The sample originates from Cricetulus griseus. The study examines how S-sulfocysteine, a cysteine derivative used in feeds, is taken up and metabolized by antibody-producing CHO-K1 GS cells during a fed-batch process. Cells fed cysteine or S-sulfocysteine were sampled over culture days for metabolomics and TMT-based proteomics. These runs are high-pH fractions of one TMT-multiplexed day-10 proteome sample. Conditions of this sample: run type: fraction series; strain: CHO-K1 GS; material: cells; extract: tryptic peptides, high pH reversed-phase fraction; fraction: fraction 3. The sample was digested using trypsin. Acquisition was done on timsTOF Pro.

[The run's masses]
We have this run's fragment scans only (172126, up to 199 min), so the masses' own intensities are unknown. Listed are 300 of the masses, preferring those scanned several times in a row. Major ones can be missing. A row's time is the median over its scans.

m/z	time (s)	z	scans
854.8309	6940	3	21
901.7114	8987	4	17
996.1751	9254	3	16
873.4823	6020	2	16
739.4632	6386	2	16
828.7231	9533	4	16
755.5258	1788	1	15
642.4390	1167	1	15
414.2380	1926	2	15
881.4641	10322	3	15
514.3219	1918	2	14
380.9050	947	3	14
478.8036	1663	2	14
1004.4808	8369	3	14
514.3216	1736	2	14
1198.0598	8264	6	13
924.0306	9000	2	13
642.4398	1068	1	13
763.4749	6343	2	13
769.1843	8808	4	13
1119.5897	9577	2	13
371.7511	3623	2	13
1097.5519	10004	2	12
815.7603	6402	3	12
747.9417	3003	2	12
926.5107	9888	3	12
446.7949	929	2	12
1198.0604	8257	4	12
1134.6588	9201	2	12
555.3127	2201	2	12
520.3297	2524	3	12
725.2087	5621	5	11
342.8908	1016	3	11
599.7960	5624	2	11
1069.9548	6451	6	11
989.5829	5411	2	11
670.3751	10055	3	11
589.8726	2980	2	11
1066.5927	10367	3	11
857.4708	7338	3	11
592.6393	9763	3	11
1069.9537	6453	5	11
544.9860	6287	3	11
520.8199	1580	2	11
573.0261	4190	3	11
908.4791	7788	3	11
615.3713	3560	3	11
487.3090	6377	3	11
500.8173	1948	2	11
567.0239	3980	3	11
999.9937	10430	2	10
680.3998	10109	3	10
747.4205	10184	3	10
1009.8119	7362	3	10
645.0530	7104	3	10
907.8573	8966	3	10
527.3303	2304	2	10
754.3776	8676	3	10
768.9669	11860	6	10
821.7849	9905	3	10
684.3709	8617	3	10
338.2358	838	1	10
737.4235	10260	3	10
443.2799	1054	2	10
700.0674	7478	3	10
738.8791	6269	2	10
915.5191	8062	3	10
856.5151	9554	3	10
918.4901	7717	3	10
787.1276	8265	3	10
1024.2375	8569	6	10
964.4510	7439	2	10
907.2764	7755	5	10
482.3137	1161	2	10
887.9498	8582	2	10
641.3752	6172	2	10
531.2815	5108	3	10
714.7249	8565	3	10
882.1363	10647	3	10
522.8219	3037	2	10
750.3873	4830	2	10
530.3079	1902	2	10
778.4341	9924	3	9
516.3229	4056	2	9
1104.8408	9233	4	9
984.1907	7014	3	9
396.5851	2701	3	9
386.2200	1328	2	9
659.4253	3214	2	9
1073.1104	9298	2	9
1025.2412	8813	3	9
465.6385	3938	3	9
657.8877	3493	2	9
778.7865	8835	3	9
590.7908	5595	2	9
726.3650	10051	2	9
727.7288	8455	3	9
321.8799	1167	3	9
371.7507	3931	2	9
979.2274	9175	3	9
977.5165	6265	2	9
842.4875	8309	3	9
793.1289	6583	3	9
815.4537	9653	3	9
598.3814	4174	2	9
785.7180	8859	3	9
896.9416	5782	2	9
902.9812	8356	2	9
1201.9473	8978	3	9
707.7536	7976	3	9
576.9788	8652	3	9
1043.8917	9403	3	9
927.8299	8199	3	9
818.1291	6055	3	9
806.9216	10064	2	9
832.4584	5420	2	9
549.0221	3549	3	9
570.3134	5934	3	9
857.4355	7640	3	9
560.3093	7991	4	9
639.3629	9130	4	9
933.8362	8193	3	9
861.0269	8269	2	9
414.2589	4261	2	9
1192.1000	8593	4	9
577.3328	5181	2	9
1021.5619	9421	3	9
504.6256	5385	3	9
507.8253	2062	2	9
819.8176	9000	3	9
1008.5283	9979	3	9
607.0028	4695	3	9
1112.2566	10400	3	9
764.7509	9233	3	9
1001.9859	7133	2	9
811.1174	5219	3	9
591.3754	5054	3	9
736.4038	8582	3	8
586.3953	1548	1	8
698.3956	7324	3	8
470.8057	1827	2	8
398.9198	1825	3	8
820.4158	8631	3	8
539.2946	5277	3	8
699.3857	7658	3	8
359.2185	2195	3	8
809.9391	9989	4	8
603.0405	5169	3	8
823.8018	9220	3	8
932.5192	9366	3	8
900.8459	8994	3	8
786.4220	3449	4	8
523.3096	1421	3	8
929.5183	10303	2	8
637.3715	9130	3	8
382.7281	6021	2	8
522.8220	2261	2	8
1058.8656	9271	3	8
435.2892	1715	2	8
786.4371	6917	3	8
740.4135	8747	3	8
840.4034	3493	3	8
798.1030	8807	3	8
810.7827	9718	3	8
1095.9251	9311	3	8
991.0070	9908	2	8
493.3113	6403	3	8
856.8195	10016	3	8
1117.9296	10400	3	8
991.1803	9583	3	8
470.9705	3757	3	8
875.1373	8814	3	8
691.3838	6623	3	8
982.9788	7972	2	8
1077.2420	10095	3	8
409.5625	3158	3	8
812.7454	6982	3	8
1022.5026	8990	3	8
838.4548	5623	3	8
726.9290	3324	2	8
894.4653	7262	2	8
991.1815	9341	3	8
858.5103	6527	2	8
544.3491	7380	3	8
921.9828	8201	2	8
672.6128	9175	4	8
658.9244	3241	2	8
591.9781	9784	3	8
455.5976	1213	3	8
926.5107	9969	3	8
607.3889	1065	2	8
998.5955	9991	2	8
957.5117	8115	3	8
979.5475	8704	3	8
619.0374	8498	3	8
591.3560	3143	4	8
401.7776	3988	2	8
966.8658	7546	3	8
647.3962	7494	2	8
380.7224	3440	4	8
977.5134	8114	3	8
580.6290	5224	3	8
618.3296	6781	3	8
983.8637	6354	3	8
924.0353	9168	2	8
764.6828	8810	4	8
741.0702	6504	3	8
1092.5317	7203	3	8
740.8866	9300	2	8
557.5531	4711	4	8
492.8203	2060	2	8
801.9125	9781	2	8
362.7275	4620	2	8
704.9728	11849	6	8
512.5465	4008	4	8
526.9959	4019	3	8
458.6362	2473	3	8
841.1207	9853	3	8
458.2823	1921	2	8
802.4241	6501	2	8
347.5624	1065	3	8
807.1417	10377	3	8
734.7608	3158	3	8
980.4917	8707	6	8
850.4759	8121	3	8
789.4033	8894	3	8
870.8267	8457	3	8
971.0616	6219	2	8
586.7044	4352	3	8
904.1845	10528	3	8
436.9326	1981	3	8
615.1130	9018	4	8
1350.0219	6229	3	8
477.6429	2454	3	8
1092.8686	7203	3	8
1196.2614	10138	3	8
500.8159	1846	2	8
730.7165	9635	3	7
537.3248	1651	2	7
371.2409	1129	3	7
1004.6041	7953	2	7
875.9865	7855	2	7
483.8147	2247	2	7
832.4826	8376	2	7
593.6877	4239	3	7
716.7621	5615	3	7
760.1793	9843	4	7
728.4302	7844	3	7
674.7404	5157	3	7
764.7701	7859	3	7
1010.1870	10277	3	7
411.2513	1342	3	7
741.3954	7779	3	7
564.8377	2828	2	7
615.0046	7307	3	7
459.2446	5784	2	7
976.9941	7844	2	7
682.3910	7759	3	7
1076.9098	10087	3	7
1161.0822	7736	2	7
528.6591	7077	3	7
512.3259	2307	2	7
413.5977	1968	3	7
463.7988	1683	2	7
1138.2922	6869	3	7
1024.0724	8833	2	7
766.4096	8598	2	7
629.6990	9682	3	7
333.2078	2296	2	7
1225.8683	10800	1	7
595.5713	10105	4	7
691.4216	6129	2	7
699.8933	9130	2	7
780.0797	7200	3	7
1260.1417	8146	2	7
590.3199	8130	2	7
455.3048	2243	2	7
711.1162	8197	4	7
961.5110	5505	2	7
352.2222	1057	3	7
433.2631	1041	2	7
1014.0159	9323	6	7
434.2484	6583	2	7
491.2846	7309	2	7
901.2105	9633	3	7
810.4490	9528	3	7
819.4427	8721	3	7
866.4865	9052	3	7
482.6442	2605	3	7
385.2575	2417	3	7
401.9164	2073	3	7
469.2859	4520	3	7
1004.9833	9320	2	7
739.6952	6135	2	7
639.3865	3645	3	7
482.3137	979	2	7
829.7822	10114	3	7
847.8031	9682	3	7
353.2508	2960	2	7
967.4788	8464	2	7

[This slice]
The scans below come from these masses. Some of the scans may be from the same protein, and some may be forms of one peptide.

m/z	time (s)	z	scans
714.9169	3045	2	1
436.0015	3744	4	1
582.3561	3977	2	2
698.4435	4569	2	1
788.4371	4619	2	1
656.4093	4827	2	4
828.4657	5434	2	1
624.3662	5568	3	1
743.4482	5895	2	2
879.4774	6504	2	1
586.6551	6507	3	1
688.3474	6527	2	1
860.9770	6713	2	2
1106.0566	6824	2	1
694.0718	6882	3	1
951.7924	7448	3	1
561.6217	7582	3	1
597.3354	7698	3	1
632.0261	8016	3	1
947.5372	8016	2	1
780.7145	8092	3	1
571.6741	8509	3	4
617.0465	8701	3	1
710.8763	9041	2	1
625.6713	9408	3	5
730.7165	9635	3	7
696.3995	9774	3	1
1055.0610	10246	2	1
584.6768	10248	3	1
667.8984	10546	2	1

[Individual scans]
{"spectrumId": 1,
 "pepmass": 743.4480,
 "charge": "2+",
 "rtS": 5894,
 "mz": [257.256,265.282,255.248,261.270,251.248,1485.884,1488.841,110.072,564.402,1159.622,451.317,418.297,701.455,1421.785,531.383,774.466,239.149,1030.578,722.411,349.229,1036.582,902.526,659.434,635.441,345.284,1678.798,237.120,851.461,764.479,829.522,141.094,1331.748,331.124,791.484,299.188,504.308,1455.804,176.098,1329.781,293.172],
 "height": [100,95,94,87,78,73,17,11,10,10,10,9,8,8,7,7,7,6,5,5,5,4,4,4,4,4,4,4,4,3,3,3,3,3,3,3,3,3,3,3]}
Fragment matches: 451.317 y1 +K[+304.2071] | 564.402 y2 +I | 635.441 y3 +A | 764.479 y4 +E | 504.308 b2 +[+304.2071]-AQ | 722.411 b4 +AF | 851.461 b5 +E | 1485.884 parent
Leading candidate: [+304.2071]-AQAFEAIK[+304.2071] - probable, 90%
Source protein: Mitochondrial ribosomal protein L57 (Mrpl57, G3H8I1)

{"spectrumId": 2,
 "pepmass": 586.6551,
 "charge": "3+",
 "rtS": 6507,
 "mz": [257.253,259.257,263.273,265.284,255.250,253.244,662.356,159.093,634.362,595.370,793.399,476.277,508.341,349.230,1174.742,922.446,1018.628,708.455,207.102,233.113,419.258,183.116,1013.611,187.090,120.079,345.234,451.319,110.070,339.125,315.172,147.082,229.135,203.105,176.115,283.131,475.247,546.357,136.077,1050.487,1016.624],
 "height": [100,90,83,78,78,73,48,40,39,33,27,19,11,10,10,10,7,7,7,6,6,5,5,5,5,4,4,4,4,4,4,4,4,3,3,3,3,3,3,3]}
Fragment matches: 451.319 y1 +K[+304.2071] | 508.341 y2 +G | 595.370 y3 +S | 708.455 y4 +I | 419.258 b1 +[+304.2071]-N | 476.277 b2 +G | 662.356 b3 +W | 793.399 b4 +M | 922.446 b5 +E | 1050.487 b6 +Q | 634.362 a3 | 159.093 W immonium
Leading candidate: [+304.2071]-NGWMEQISGK[+304.2071] - secure, 99%
Source protein: Heterochromatin protein 1-binding protein 3 (Hp1bp3, G3I486)

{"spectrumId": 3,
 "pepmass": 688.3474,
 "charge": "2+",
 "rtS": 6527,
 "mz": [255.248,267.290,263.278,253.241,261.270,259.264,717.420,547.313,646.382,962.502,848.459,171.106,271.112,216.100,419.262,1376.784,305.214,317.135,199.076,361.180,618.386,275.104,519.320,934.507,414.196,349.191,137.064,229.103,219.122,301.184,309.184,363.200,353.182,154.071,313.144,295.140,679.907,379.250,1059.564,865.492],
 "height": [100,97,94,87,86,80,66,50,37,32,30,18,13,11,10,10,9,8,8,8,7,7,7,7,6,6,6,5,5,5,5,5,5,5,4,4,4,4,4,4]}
Fragment matches: no ion series assigned
Leading candidate: unknown

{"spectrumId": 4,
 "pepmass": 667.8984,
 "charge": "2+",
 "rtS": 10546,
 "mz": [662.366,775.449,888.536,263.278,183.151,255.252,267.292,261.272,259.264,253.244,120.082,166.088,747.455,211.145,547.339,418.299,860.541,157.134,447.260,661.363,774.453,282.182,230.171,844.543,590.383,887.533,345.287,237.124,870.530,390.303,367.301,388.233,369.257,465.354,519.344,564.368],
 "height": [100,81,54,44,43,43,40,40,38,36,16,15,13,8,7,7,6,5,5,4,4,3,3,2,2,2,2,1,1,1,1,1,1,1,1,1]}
Fragment matches: 166.088 y1 +F | 237.124 y2 +A | 447.260 y4 +PL | 418.299 b1 +[+304.2071]-L | 547.339 b2 +E | 662.366 b3 +D | 775.449 b4 +I | 888.536 b5 +L | 870.530 b5-H2O | 390.303 a1 | 519.344 a2 | 747.455 a4 | 860.541 a5 | 183.151 internal-LP-CO | 211.145 internal-LP | 282.182 internal-PLA | 120.082 F immonium
Leading candidate: [+304.2071]-LEDILPLAF - secure, 99%
Source protein: Heterochromatin protein 1-binding protein 3 (Hp1bp3, G3I486)

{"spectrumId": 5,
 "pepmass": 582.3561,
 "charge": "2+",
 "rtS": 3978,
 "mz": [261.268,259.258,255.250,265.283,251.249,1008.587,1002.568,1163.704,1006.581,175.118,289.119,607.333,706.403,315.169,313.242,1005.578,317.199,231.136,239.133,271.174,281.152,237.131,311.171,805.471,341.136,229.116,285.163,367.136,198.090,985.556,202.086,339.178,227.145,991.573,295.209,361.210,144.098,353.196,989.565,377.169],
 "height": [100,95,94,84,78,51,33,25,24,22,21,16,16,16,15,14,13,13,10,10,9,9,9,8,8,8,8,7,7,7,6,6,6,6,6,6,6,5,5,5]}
Fragment matches: 175.118 y1 +R | 607.333 b4 | 706.403 b5 +V | 805.471 b6 +V | 271.174 y2-NH3 | 1163.704 parent
Leading candidate: [+304.2071]-SGASVVAIR - probable, 90%
Source protein: Heterochromatin protein 1-binding protein 3 (Hp1bp3, G3I486)

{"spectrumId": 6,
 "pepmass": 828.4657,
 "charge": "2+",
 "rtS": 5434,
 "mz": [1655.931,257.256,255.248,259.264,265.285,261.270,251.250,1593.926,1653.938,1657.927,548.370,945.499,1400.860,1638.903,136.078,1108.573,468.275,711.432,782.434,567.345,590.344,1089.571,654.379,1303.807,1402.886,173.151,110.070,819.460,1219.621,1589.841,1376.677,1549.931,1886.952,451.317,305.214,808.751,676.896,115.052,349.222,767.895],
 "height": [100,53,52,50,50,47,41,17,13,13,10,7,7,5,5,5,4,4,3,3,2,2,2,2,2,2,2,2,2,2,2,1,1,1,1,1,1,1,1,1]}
Fragment matches: 451.317 y1 +K[+304.2071] | 548.370 y2 +P | 711.432 y3 +Y | 1089.571 y6 +SQY | 468.275 b1 +[+304.2071]-Y | 567.345 b2 +V | 654.379 b3 +S | 782.434 b4 +Q | 945.499 b5 +Y | 1108.573 b6 +Y | 819.460 parent-H2O²⁺ | 1655.931 parent | 136.078 Y immonium | 305.214 intact tag
Leading candidate: [+304.2071]-YVSQYYPK[+304.2071] - probable, 90%
Source protein: Heterochromatin protein 1-binding protein 3 (Hp1bp3, G3I486)

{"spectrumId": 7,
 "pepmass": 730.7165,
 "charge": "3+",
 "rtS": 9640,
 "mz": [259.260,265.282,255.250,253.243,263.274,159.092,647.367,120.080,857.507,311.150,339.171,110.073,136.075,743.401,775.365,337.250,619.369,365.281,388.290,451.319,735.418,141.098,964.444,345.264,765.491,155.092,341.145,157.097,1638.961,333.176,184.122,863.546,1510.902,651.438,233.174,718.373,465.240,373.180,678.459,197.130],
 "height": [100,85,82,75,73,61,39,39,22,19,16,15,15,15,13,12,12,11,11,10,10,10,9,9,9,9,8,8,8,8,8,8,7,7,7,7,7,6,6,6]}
Fragment matches: 451.319 y1 +K[+304.2071] | 651.438 y3 +LS | 159.092 W immonium
Leading candidate: [+304.2071]-SLDWQMDMDLLSK[+304.2071] - uncertain, 60%
Source protein: 26S proteasome non-ATPase regulatory subunit 6 (Psmd6, G3HIS0), if the peptide is right

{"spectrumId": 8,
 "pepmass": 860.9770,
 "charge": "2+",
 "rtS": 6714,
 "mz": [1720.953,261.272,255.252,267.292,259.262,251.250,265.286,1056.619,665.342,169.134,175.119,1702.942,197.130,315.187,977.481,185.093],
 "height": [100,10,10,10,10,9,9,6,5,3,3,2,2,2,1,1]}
Fragment matches: 175.119 y1 +R | 1056.619 y9 | 665.342 b4 | 977.481 b7 +PSQ | 1720.953 parent
Leading candidate: [+304.2071]-STGDPSQPVLLFR - probable, 85%
Source protein: Inosine triphosphate pyrophosphatase (Itpa, A0A9J7G5M3)

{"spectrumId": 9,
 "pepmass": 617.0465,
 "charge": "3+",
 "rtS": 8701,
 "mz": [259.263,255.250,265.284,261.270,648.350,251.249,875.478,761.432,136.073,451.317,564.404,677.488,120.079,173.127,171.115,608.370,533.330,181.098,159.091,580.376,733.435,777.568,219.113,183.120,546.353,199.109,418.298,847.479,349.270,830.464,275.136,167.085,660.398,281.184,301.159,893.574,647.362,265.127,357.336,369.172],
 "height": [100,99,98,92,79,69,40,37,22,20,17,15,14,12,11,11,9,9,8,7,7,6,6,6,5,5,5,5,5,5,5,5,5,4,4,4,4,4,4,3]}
Fragment matches: 451.317 y1 +K[+304.2071] | 564.404 y2 +I | 677.488 y3 +L | 418.298 b1 +[+304.2071]-L | 533.330 b2 +D | 648.350 b3 +D | 761.432 b4 +I | 875.478 b5 +N | 847.479 a5
Leading candidate: [+304.2071]-LDDINPTVLIK[+304.2071] - secure, 99%
Source protein: Prostaglandin G/H synthase 2 (Ptgs2, G3GWV6)

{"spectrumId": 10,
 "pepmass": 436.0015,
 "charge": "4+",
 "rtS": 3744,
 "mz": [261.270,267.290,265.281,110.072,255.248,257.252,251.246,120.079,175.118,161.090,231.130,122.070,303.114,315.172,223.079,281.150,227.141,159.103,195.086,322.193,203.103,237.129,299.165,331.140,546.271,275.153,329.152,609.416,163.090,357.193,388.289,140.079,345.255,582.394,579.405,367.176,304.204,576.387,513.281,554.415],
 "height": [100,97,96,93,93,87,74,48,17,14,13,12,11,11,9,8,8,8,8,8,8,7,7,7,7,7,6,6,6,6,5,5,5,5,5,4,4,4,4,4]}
Fragment matches: 175.118 y1 +R | 322.193 y2 +F | 546.271 y4 +SH | 110.072 H immonium | 120.079 F immonium
Leading candidate: [+304.2071]-K[+304.2071]ETVESHFR - probable, 90%
Source protein: CSC1-like protein 1 isoform X1 (Tmem63a, A0A8C2MW20)

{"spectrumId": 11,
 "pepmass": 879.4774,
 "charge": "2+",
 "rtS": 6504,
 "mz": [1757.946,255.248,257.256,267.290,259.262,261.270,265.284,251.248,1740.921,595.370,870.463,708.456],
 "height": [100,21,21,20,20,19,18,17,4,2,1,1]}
Fragment matches: 595.370 y3 +SGK[+304.2071] | 708.456 y4 +I | 870.463 parent-H2O²⁺ | 1757.946 parent
Leading candidate: [+304.2071]-NGWMEQISGK[+304.2071] - uncertain, 60%
Source protein: Heterochromatin protein 1-binding protein 3 (Hp1bp3, G3I486), if the peptide is right

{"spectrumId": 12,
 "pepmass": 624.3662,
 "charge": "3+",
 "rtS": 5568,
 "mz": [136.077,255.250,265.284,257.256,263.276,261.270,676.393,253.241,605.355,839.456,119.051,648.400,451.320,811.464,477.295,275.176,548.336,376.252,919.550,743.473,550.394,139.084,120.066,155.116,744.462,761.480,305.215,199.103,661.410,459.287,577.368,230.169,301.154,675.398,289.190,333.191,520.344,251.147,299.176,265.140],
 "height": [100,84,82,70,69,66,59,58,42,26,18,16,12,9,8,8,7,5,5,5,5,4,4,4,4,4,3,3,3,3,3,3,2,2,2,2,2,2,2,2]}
Fragment matches: 451.320 y1 +K[+304.2071] | 550.394 y2 +V | 761.480 y4 +QT[-18.0106] | 919.550 y6 +AS | 376.252 b1 +[+304.2071]-A | 477.295 b2 +T | 548.336 b3 +A | 605.355 b4 +G | 676.393 b5 +A | 839.456 b6 +Y | 743.473 y4-H2O | 744.462 y4-NH3 | 459.287 b2-H2O | 520.344 a3 | 648.400 a5 | 811.464 a6 | 136.077 Y immonium | 305.215 intact tag
Leading candidate: [+304.2071]-ATAGAYIASQT[-18.0106]VK[+304.2071] - probable, 85%
Source protein: Proteasome subunit beta (Psmb5, G3HRD9)

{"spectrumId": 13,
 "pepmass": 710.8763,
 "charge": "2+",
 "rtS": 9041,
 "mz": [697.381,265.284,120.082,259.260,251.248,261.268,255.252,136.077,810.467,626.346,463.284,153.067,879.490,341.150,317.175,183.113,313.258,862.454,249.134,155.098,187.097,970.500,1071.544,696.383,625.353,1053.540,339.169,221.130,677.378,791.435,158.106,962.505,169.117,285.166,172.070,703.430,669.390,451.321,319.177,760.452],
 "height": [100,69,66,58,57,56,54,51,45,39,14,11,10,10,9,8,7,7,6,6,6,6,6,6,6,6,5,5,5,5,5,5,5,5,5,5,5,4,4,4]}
Fragment matches: 463.284 b2 +[+304.2071]-SA | 626.346 b3 +Y | 697.381 b4 +A | 810.467 b5 +L | 970.500 b6 +C[+57.0215] | 1071.544 b7 +T | 1053.540 b7-H2O | 669.390 a4 | 120.082 F immonium | 136.077 Y immonium
Leading candidate: [+304.2071]-SAYALC[+57.0215]TFAL - secure, 99%
Source protein: Inosine triphosphate pyrophosphatase (Itpa, A0A9J7G5M3)

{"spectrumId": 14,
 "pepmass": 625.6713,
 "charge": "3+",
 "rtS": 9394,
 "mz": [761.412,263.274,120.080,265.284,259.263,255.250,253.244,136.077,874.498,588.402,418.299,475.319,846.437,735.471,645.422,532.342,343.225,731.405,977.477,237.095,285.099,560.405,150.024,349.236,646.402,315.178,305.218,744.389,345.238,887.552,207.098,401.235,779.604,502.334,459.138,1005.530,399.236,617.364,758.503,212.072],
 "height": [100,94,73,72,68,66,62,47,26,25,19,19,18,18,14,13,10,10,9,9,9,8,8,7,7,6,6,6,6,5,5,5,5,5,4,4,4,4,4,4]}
Fragment matches: 502.334 y4 | 617.364 y5 +D | 731.405 y6 +N | 846.437 y7 +D | 977.477 y8 +M | 418.299 b1 +[+304.2071]-I | 475.319 b2 +G | 588.402 b3 +L | 735.471 b4 +F | 560.405 a3 | 120.080 F immonium | 136.077 Y immonium
Leading candidate: [+304.2071]-IGLFYMDNDLITR - secure, 99%
Source protein: 26S proteasome non-ATPase regulatory subunit 6 (Psmd6, G3HIS0)

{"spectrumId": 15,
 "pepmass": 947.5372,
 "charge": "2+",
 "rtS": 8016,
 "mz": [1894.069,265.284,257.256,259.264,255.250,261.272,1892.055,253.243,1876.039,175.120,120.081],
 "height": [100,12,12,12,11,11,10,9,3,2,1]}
Fragment matches: 175.120 y1 +R | 1894.069 parent | 120.081 F immonium
Leading candidate: [+304.2071]-QVAVSNVFQEVTLR - uncertain, 60%
Source protein: Alpha/beta-tubulin-N-acetyltransferase 9 (Nat9, A0A9J7JY19), if the peptide is right

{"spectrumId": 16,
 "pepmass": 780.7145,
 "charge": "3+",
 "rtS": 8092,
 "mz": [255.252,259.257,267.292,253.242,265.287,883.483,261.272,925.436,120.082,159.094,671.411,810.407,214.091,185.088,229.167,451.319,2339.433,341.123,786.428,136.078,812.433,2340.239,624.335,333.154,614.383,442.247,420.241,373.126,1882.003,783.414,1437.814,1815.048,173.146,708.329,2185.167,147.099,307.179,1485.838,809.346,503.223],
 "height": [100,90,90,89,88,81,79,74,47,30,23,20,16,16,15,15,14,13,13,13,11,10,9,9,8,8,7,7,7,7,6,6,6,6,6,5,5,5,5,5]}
Fragment matches: 451.319 y1 +K[+304.2071] | 614.383 y2 +Y | 671.411 y3 +G | 786.428 y4 +D | 883.483 y5 +P | 442.247 y5²⁺ | 420.241 b1 +[+304.2071]-D | 624.335 b3 +FG | 810.407 b4 +W | 925.436 b5 +D | 120.082 F immonium | 136.078 Y immonium | 159.094 W immonium
Leading candidate: [+304.2071]-DFGWDPC[+57.0215]FQPDGYK[+304.2071] - secure, 99%
Source protein: Inosine triphosphate pyrophosphatase (Itpa, A0A9J7G5M3)

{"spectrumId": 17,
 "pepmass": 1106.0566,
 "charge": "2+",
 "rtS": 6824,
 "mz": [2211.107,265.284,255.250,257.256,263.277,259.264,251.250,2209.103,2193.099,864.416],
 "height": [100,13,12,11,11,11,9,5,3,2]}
Fragment matches: 864.416 b5 | 2211.107 parent
Leading candidate: [+304.2071]-ENNMAPYYEALC[+57.0215]K[+304.2071] - uncertain, 60%
Source protein: 26S proteasome non-ATPase regulatory subunit 6 (Psmd6, G3HIS0), if the peptide is right

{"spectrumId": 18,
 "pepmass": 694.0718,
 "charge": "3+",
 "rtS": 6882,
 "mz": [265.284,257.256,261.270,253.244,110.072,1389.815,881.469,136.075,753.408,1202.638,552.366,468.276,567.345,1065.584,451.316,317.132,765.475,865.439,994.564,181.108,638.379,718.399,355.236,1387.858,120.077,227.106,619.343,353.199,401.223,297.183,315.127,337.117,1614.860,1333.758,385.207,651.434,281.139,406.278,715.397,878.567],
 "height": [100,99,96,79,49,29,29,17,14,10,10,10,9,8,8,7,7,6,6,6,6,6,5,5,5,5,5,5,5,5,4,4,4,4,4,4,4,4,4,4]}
Fragment matches: 451.316 y1 +K[+304.2071] | 552.366 y2 +T | 651.434 y3 +V | 765.475 y4 +N | 878.567 y5 +L | 468.276 b1 +[+304.2071]-Y | 567.345 b2 +V | 638.379 b3 +A | 753.408 b4 +D | 881.469 b5 +Q | 994.564 b6 +L | 1065.584 b7 +A | 1202.638 b8 +H | 715.397 b10²⁺ +LN | 315.127 internal-ADQ | 110.072 H immonium | 136.075 Y immonium
Leading candidate: [+304.2071]-YVADQLAHLNVTK[+304.2071] - secure, 99%
Source protein: Mitochondrial ribosomal protein L57 (Mrpl57, G3H8I1)

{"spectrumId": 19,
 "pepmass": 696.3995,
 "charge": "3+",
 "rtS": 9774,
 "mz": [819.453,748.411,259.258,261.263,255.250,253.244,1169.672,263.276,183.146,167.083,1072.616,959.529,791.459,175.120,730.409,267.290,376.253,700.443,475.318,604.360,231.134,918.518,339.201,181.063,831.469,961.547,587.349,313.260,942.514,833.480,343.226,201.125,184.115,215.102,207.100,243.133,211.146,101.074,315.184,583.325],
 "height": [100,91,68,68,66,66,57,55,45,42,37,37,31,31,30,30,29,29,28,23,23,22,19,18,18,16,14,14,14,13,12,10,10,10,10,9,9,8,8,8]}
Fragment matches: 175.120 y1 +R | 587.349 y5 | 700.443 y6 +L | 831.469 y7 +M | 959.529 y8 +Q | 1072.616 y9 +L | 1169.672 y10 +P | 376.253 b1 +[+304.2071]-A | 475.318 b2 +V | 604.360 b3 +E | 748.411 b5 +SG | 819.453 b6 +A | 918.518 b7 +V | 942.514 y8-NH3 | 730.409 b5-H2O | 791.459 a6 | 243.133 internal-LE | 339.201 internal-PLQ | 583.325 internal-PLQML
Leading candidate: [+304.2071]-AVESGAVPLQMLEVAIR - secure, 99%
Source protein: Dual specificity protein kinase TTK (Ttk, A0A9J7FS53)

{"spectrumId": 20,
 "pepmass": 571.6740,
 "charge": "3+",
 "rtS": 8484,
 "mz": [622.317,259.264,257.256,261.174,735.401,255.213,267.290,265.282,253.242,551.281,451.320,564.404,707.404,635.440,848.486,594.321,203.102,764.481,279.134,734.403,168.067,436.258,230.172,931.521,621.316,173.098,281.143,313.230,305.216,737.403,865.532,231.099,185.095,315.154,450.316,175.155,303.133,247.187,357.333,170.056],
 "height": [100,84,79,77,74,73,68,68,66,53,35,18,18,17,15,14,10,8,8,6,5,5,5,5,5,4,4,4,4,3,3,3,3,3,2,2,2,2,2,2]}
Fragment matches: 451.320 y1 +K[+304.2071] | 564.404 y2 +I | 635.440 y3 +A | 764.481 y4 +E | 865.532 y5 +T | 436.258 b1 +[+304.2071]-M | 551.281 b2 +D | 622.317 b3 +A | 735.401 b4 +I | 848.486 b5 +L | 931.521 b6-H2O | 594.321 a3 | 707.404 a4 | 305.216 intact tag
Leading candidate: [+304.2071]-MDAILTEAIK[+304.2071] - secure, 99%
Source protein: Heterochromatin protein 1-binding protein 3 (Hp1bp3, G3I486)

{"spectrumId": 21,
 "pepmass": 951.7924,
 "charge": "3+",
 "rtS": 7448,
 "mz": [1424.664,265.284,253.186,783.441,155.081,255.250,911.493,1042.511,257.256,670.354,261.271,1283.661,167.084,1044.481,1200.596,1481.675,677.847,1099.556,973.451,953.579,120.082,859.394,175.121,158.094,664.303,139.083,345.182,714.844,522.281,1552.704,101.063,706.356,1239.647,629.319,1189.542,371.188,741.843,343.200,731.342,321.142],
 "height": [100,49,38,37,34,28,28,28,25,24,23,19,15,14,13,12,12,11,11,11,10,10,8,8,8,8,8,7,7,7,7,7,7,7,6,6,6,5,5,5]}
Fragment matches: 175.121 y1 +R | 731.342 y7 | 859.394 y9 +GA | 973.451 y11 +GG | 1044.481 y12 +A | 664.303 y15²⁺ +PGE | 1424.664 y16 +P | 1481.675 y17 +G | 1552.704 y18 +A | 670.354 b3 +[+304.2071]-SMF | 783.441 b4 +L | 911.493 b5 +Q | 1099.556 b7 +MG | 1200.596 b8 +T | 158.094 y1-NH3 | 1283.661 b9-H2O | 155.081 internal-GP | 120.082 F immonium
Leading candidate: [+304.2071]-SMFLQMGTTAGPPGEAGGGAGMAEAPR - secure, 99%
Source protein: Neurabin-2 isoform X2 (LOC100761853, A0A9J7JX30)

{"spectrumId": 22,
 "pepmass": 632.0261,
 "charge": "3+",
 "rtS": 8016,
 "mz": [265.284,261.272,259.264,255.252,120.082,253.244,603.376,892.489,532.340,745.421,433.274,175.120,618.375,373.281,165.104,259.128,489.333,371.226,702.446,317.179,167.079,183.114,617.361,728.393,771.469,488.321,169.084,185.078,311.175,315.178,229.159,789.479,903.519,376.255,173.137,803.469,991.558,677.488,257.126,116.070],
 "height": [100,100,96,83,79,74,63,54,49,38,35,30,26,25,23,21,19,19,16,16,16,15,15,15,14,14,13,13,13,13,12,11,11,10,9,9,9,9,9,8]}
Fragment matches: 175.120 y1 +R | 488.321 y4 +VTL | 617.361 y5 +E | 745.421 y6 +Q | 892.489 y7 +F | 991.558 y8 +V | 433.274 b1 +[+304.2071]-Q | 532.340 b2 +V | 603.376 b3 +A | 702.446 b4 +V | 789.479 b5 +S | 903.519 b6 +N | 728.393 y6-NH3 | 771.469 b5-H2O | 120.082 F immonium
Leading candidate: [+304.2071]-QVAVSNVFQEVTLR - secure, 99%
Source protein: Alpha/beta-tubulin-N-acetyltransferase 9 (Nat9, A0A9J7JY19)

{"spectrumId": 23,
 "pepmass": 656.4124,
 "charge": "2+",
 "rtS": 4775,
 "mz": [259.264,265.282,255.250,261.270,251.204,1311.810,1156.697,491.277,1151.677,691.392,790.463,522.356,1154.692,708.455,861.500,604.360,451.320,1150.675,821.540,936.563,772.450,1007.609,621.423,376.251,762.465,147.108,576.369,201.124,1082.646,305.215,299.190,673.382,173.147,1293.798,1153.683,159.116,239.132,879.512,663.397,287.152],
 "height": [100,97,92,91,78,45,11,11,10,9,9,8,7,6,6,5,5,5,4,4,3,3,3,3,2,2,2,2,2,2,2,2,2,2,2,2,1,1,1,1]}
Fragment matches: 451.320 y1 +K[+304.2071] | 522.356 y2 +A | 621.423 y3 +V | 708.455 y4 +S | 821.540 y5 +I | 936.563 y6 +D | 376.251 b1 +[+304.2071]-A | 491.277 b2 +D | 604.360 b3 +I | 691.392 b4 +S | 790.463 b5 +V | 861.500 b6 +A | 673.382 b4-H2O | 772.450 b5-H2O | 576.369 a3 | 663.397 a4 | 762.465 a5 | 1311.810 parent | 305.215 intact tag
Leading candidate: [+304.2071]-ADISVAK[+304.2071] - probable, 90%
Source protein: Ribosome-binding protein 1 (I79_001876, G3GVX1)

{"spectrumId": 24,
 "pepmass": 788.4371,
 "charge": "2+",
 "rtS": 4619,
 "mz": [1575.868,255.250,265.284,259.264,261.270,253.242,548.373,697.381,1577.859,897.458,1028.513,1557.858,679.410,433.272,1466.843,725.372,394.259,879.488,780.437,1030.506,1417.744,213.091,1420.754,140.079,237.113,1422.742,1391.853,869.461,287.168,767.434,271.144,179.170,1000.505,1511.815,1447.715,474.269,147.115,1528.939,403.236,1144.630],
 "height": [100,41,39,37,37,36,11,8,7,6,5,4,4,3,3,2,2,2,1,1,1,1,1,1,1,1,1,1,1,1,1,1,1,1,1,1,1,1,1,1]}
Fragment matches: 548.373 y2 +PK[+304.2071] | 679.410 y3 +M | 879.488 y5 +AE | 433.272 b1 +[+304.2071]-Q | 697.381 b3 +TY | 897.458 b5 +AE | 1028.513 b6 +M | 869.461 a5 | 1000.505 a6 | 1575.868 parent
Leading candidate: [+304.2071]-QTYAEMPK[+304.2071] - probable, 90%
Source protein: Inosine triphosphate pyrophosphatase (Itpa, A0A9J7G5M3)

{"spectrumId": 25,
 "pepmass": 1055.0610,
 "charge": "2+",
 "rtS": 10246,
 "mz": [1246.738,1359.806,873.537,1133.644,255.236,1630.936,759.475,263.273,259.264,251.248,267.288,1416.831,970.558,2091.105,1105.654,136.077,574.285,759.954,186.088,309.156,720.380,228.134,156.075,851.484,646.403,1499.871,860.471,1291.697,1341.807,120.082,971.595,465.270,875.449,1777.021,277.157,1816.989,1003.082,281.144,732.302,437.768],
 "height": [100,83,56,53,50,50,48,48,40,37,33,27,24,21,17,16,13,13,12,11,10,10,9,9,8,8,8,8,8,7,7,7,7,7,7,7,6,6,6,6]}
Fragment matches: 646.403 b3 +[+304.2071]-VIE | 759.475 b4 +I | 873.537 b5 +N | 1133.644 b7 +PY | 1246.738 b8 +L | 1359.806 b9 +L | 1416.831 b10 +G | 732.302 y9-H2O | 1341.807 b9-H2O | 1499.871 b11-H2O | 1630.936 b12-H2O | 1816.989 b15-NH3 | 1105.654 a7 | 186.088 internal-AGG | 228.134 internal-IN | 136.077 Y immonium
Leading candidate: [+304.2071]-VIEINPYLLGTMAGGAAD - probable, 90%
Source protein: Proteasome subunit beta (Psmb5, G3HRD9)

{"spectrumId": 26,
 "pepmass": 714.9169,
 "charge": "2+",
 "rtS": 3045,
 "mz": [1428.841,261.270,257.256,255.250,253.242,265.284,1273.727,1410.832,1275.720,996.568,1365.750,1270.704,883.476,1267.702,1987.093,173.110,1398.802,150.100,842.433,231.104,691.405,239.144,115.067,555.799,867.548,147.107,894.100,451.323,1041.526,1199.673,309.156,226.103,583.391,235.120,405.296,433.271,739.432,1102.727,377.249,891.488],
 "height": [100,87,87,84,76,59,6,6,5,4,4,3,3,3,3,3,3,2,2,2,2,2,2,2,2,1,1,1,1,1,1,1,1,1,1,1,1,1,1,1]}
Fragment matches: 451.323 y1 +K[+304.2071] | 739.432 y5 | 883.476 y7 +GS | 996.568 y8 +I | 433.271 b1 +[+304.2071]-Q | 891.488 b7 | 1428.841 parent
Leading candidate: [+304.2071]-QIGSGGSSK[+304.2071] - probable, 90%
Source protein: Dual specificity protein kinase TTK (Ttk, A0A9J7FS53)

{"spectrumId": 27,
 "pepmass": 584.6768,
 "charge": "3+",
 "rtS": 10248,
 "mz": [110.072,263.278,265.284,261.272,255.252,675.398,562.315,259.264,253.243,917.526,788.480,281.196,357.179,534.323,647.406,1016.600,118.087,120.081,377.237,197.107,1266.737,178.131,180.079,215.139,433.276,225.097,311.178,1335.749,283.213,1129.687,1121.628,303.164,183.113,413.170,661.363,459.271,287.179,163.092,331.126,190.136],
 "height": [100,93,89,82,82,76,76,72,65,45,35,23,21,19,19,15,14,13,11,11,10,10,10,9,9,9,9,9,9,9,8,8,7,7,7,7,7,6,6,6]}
Fragment matches: 118.087 y1 +V | 433.276 b2 +[+304.2071]-GA | 562.315 b3 +E | 675.398 b4 +I | 788.480 b5 +L | 917.526 b6 +E | 1016.600 b7 +V | 1129.687 b8 +L | 1266.737 b9 +H | 1335.749 b10-H2O | 534.323 a3 | 647.406 a4 | 110.072 H immonium
Leading candidate: [+304.2071]-GAEILEVLHSLPAV - secure, 99%
Source protein: 26S proteasome non-ATPase regulatory subunit 6 (Psmd6, G3HIS0)

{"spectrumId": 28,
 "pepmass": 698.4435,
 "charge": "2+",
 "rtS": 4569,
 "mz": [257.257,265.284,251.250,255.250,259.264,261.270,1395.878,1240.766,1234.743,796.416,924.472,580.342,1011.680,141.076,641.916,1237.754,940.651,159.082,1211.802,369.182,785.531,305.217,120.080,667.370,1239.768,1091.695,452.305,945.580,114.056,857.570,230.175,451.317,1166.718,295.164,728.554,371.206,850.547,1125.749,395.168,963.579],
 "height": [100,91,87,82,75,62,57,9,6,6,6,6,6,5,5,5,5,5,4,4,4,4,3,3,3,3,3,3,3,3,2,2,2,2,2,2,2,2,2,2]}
Fragment matches: 451.317 y1 +K[+304.2071] | 940.651 y3 +GK[+304.2071] | 1011.680 y4 +A | 1211.802 y6 +SL | 641.916 y7²⁺ +A | 114.056 b1 +[+42.0106]-A | 945.580 b7 | 305.217 intact tag
Leading candidate: [+42.0106]-AASLAGK[+304.2071]K[+304.2071] - probable, 90%
Source protein: Inosine triphosphate pyrophosphatase (Itpa, A0A9J7G5M3)

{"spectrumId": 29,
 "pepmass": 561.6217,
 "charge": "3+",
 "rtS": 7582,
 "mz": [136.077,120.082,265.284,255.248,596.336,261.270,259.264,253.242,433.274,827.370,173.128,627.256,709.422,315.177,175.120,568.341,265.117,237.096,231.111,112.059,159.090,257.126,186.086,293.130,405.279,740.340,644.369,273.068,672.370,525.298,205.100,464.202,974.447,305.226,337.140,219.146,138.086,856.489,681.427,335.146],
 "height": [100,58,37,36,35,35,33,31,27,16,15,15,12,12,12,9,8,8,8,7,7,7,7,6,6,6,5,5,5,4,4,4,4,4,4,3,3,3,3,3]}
Fragment matches: 175.120 y1 +R | 335.146 y2 +C[+57.0215] | 627.256 y4 +YE | 740.340 y5 +L | 827.370 y6 +S | 974.447 y7 +F | 433.274 b1 +[+304.2071]-Q | 596.336 b2 +Y | 709.422 b3 +L | 856.489 b4 +F | 405.279 a1 | 568.341 a2 | 681.427 a3 | 120.082 F immonium | 136.077 Y immonium
Leading candidate: [+304.2071]-QYLFSLYEC[+57.0215]R - secure, 99%
Source protein: 26S proteasome non-ATPase regulatory subunit 6 (Psmd6, G3HIS0)

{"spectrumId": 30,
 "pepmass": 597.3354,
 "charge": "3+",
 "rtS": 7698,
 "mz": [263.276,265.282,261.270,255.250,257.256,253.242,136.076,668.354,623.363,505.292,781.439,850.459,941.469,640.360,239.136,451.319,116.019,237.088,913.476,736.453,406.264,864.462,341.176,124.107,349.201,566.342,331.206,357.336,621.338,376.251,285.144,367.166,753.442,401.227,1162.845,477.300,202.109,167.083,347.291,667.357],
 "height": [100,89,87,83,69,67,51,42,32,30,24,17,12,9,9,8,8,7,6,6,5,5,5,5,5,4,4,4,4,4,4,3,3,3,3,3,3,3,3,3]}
Fragment matches: 451.319 y1 +K[+304.2071] | 566.342 y2 +D | 623.363 y3 +G | 736.453 y4 +I | 376.251 b1 +[+304.2071]-A | 505.292 b2 +E | 668.354 b3 +Y | 781.439 b4 +L | 941.469 b5 +C[+57.0215] | 477.300 a2 | 640.360 a3 | 753.442 a4 | 913.476 a5 | 136.076 Y immonium
Leading candidate: [+304.2071]-AEYLC[+57.0215]LIGDK[+304.2071] - secure, 99%
Source protein: 26S proteasome non-ATPase regulatory subunit 6 (Psmd6, G3HIS0)

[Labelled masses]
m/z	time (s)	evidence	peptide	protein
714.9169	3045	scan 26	[+304.2071]-QIGSGGSSK[+304.2071]	Ttk
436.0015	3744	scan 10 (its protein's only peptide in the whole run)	[+304.2071]-K[+304.2071]ETVESHFR	Tmem63a (rests on one peptide)
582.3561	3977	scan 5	[+304.2071]-SGASVVAIR	Hp1bp3
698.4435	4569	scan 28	[+42.0106]-AASLAGK[+304.2071]K[+304.2071]	Itpa
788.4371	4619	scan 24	[+304.2071]-QTYAEMPK[+304.2071]	Itpa
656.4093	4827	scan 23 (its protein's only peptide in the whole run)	[+304.2071]-ADISVAK[+304.2071]	Ribosome-binding protein 1 (G3GVX1) (rests on one peptide)
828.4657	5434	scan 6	[+304.2071]-YVSQYYPK[+304.2071]	Hp1bp3
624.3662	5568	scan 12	[+304.2071]-ATAGAYIASQT[-18.0106]VK[+304.2071]	Psmb5
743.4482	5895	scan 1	[+304.2071]-AQAFEAIK[+304.2071]	Mrpl57
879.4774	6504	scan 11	[+304.2071]-NGWMEQISGK[+304.2071] (uncertain)	Hp1bp3, if the peptide is right
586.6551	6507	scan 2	[+304.2071]-NGWMEQISGK[+304.2071]	Hp1bp3
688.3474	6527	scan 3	unlabelled	-
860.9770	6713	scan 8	[+304.2071]-STGDPSQPVLLFR	Itpa
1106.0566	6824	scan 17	[+304.2071]-ENNMAPYYEALC[+57.0215]K[+304.2071] (uncertain)	Psmd6, if the peptide is right
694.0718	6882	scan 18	[+304.2071]-YVADQLAHLNVTK[+304.2071]	Mrpl57
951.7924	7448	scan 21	[+304.2071]-SMFLQMGTTAGPPGEAGGGAGMAEAPR	Neurabin-2 isoform X2 (A0A9J7JX30)
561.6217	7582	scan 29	[+304.2071]-QYLFSLYEC[+57.0215]R	Psmd6
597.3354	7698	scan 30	[+304.2071]-AEYLC[+57.0215]LIGDK[+304.2071]	Psmd6
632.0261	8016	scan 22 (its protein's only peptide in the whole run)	[+304.2071]-QVAVSNVFQEVTLR	Nat9 (rests on one peptide)
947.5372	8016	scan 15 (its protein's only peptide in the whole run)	[+304.2071]-QVAVSNVFQEVTLR (uncertain)	Nat9, if the peptide is right (rests on one peptide)
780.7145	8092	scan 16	[+304.2071]-DFGWDPC[+57.0215]FQPDGYK[+304.2071]	Itpa
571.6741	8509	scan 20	[+304.2071]-MDAILTEAIK[+304.2071]	Hp1bp3
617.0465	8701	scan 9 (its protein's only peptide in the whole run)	[+304.2071]-LDDINPTVLIK[+304.2071]	Ptgs2 (rests on one peptide)
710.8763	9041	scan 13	[+304.2071]-SAYALC[+57.0215]TFAL	Itpa
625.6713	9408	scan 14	[+304.2071]-IGLFYMDNDLITR	Psmd6
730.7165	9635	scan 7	[+304.2071]-SLDWQMDMDLLSK[+304.2071] (uncertain)	Psmd6, if the peptide is right
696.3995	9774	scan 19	[+304.2071]-AVESGAVPLQMLEVAIR	Ttk
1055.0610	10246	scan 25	[+304.2071]-VIEINPYLLGTMAGGAAD	Psmb5
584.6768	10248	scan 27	[+304.2071]-GAEILEVLHSLPAV	Psmd6
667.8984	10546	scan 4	[+304.2071]-LEDILPLAF	Hp1bp3

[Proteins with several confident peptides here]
- Scans 1 and 18: 2 peptides of Mitochondrial ribosomal protein L57 (Mrpl57, G3H8I1). These scans cover residues 68-75 and 87-99 of its 102 residues.
- Scans 2, 4, 5, 6 and 20: 5 peptides of Heterochromatin protein 1-binding protein 3 (Hp1bp3, G3I486). These scans cover residues 161-170, 176-184, 258-266, 283-290 and 393-402 of its 561 residues. Scan 11 may belong here too.
- Scans 8, 13, 16, 24 and 28: 5 peptides of Inosine triphosphate pyrophosphatase (Itpa, A0A9J7G5M3). These scans cover residues 2-9, 111-133 and 148-169 of its 198 residues.
- Scans 12 and 25: 2 peptides of Proteasome subunit beta (Psmb5, G3HRD9). These scans cover residues 79-91 and 93-110 of its 263 residues.
- Scans 14, 27, 29 and 30: 4 peptides of 26S proteasome non-ATPase regulatory subunit 6 (Psmd6, G3HIS0). These scans cover residues 108-117, 147-159, 243-256 and 258-267 of its 389 residues. Scans 7 and 17 may belong here too.
- Scans 19 and 26: 2 peptides of Dual specificity protein kinase TTK (Ttk, A0A9J7FS53). These scans cover residues 174-190 and 525-533 of its 852 residues.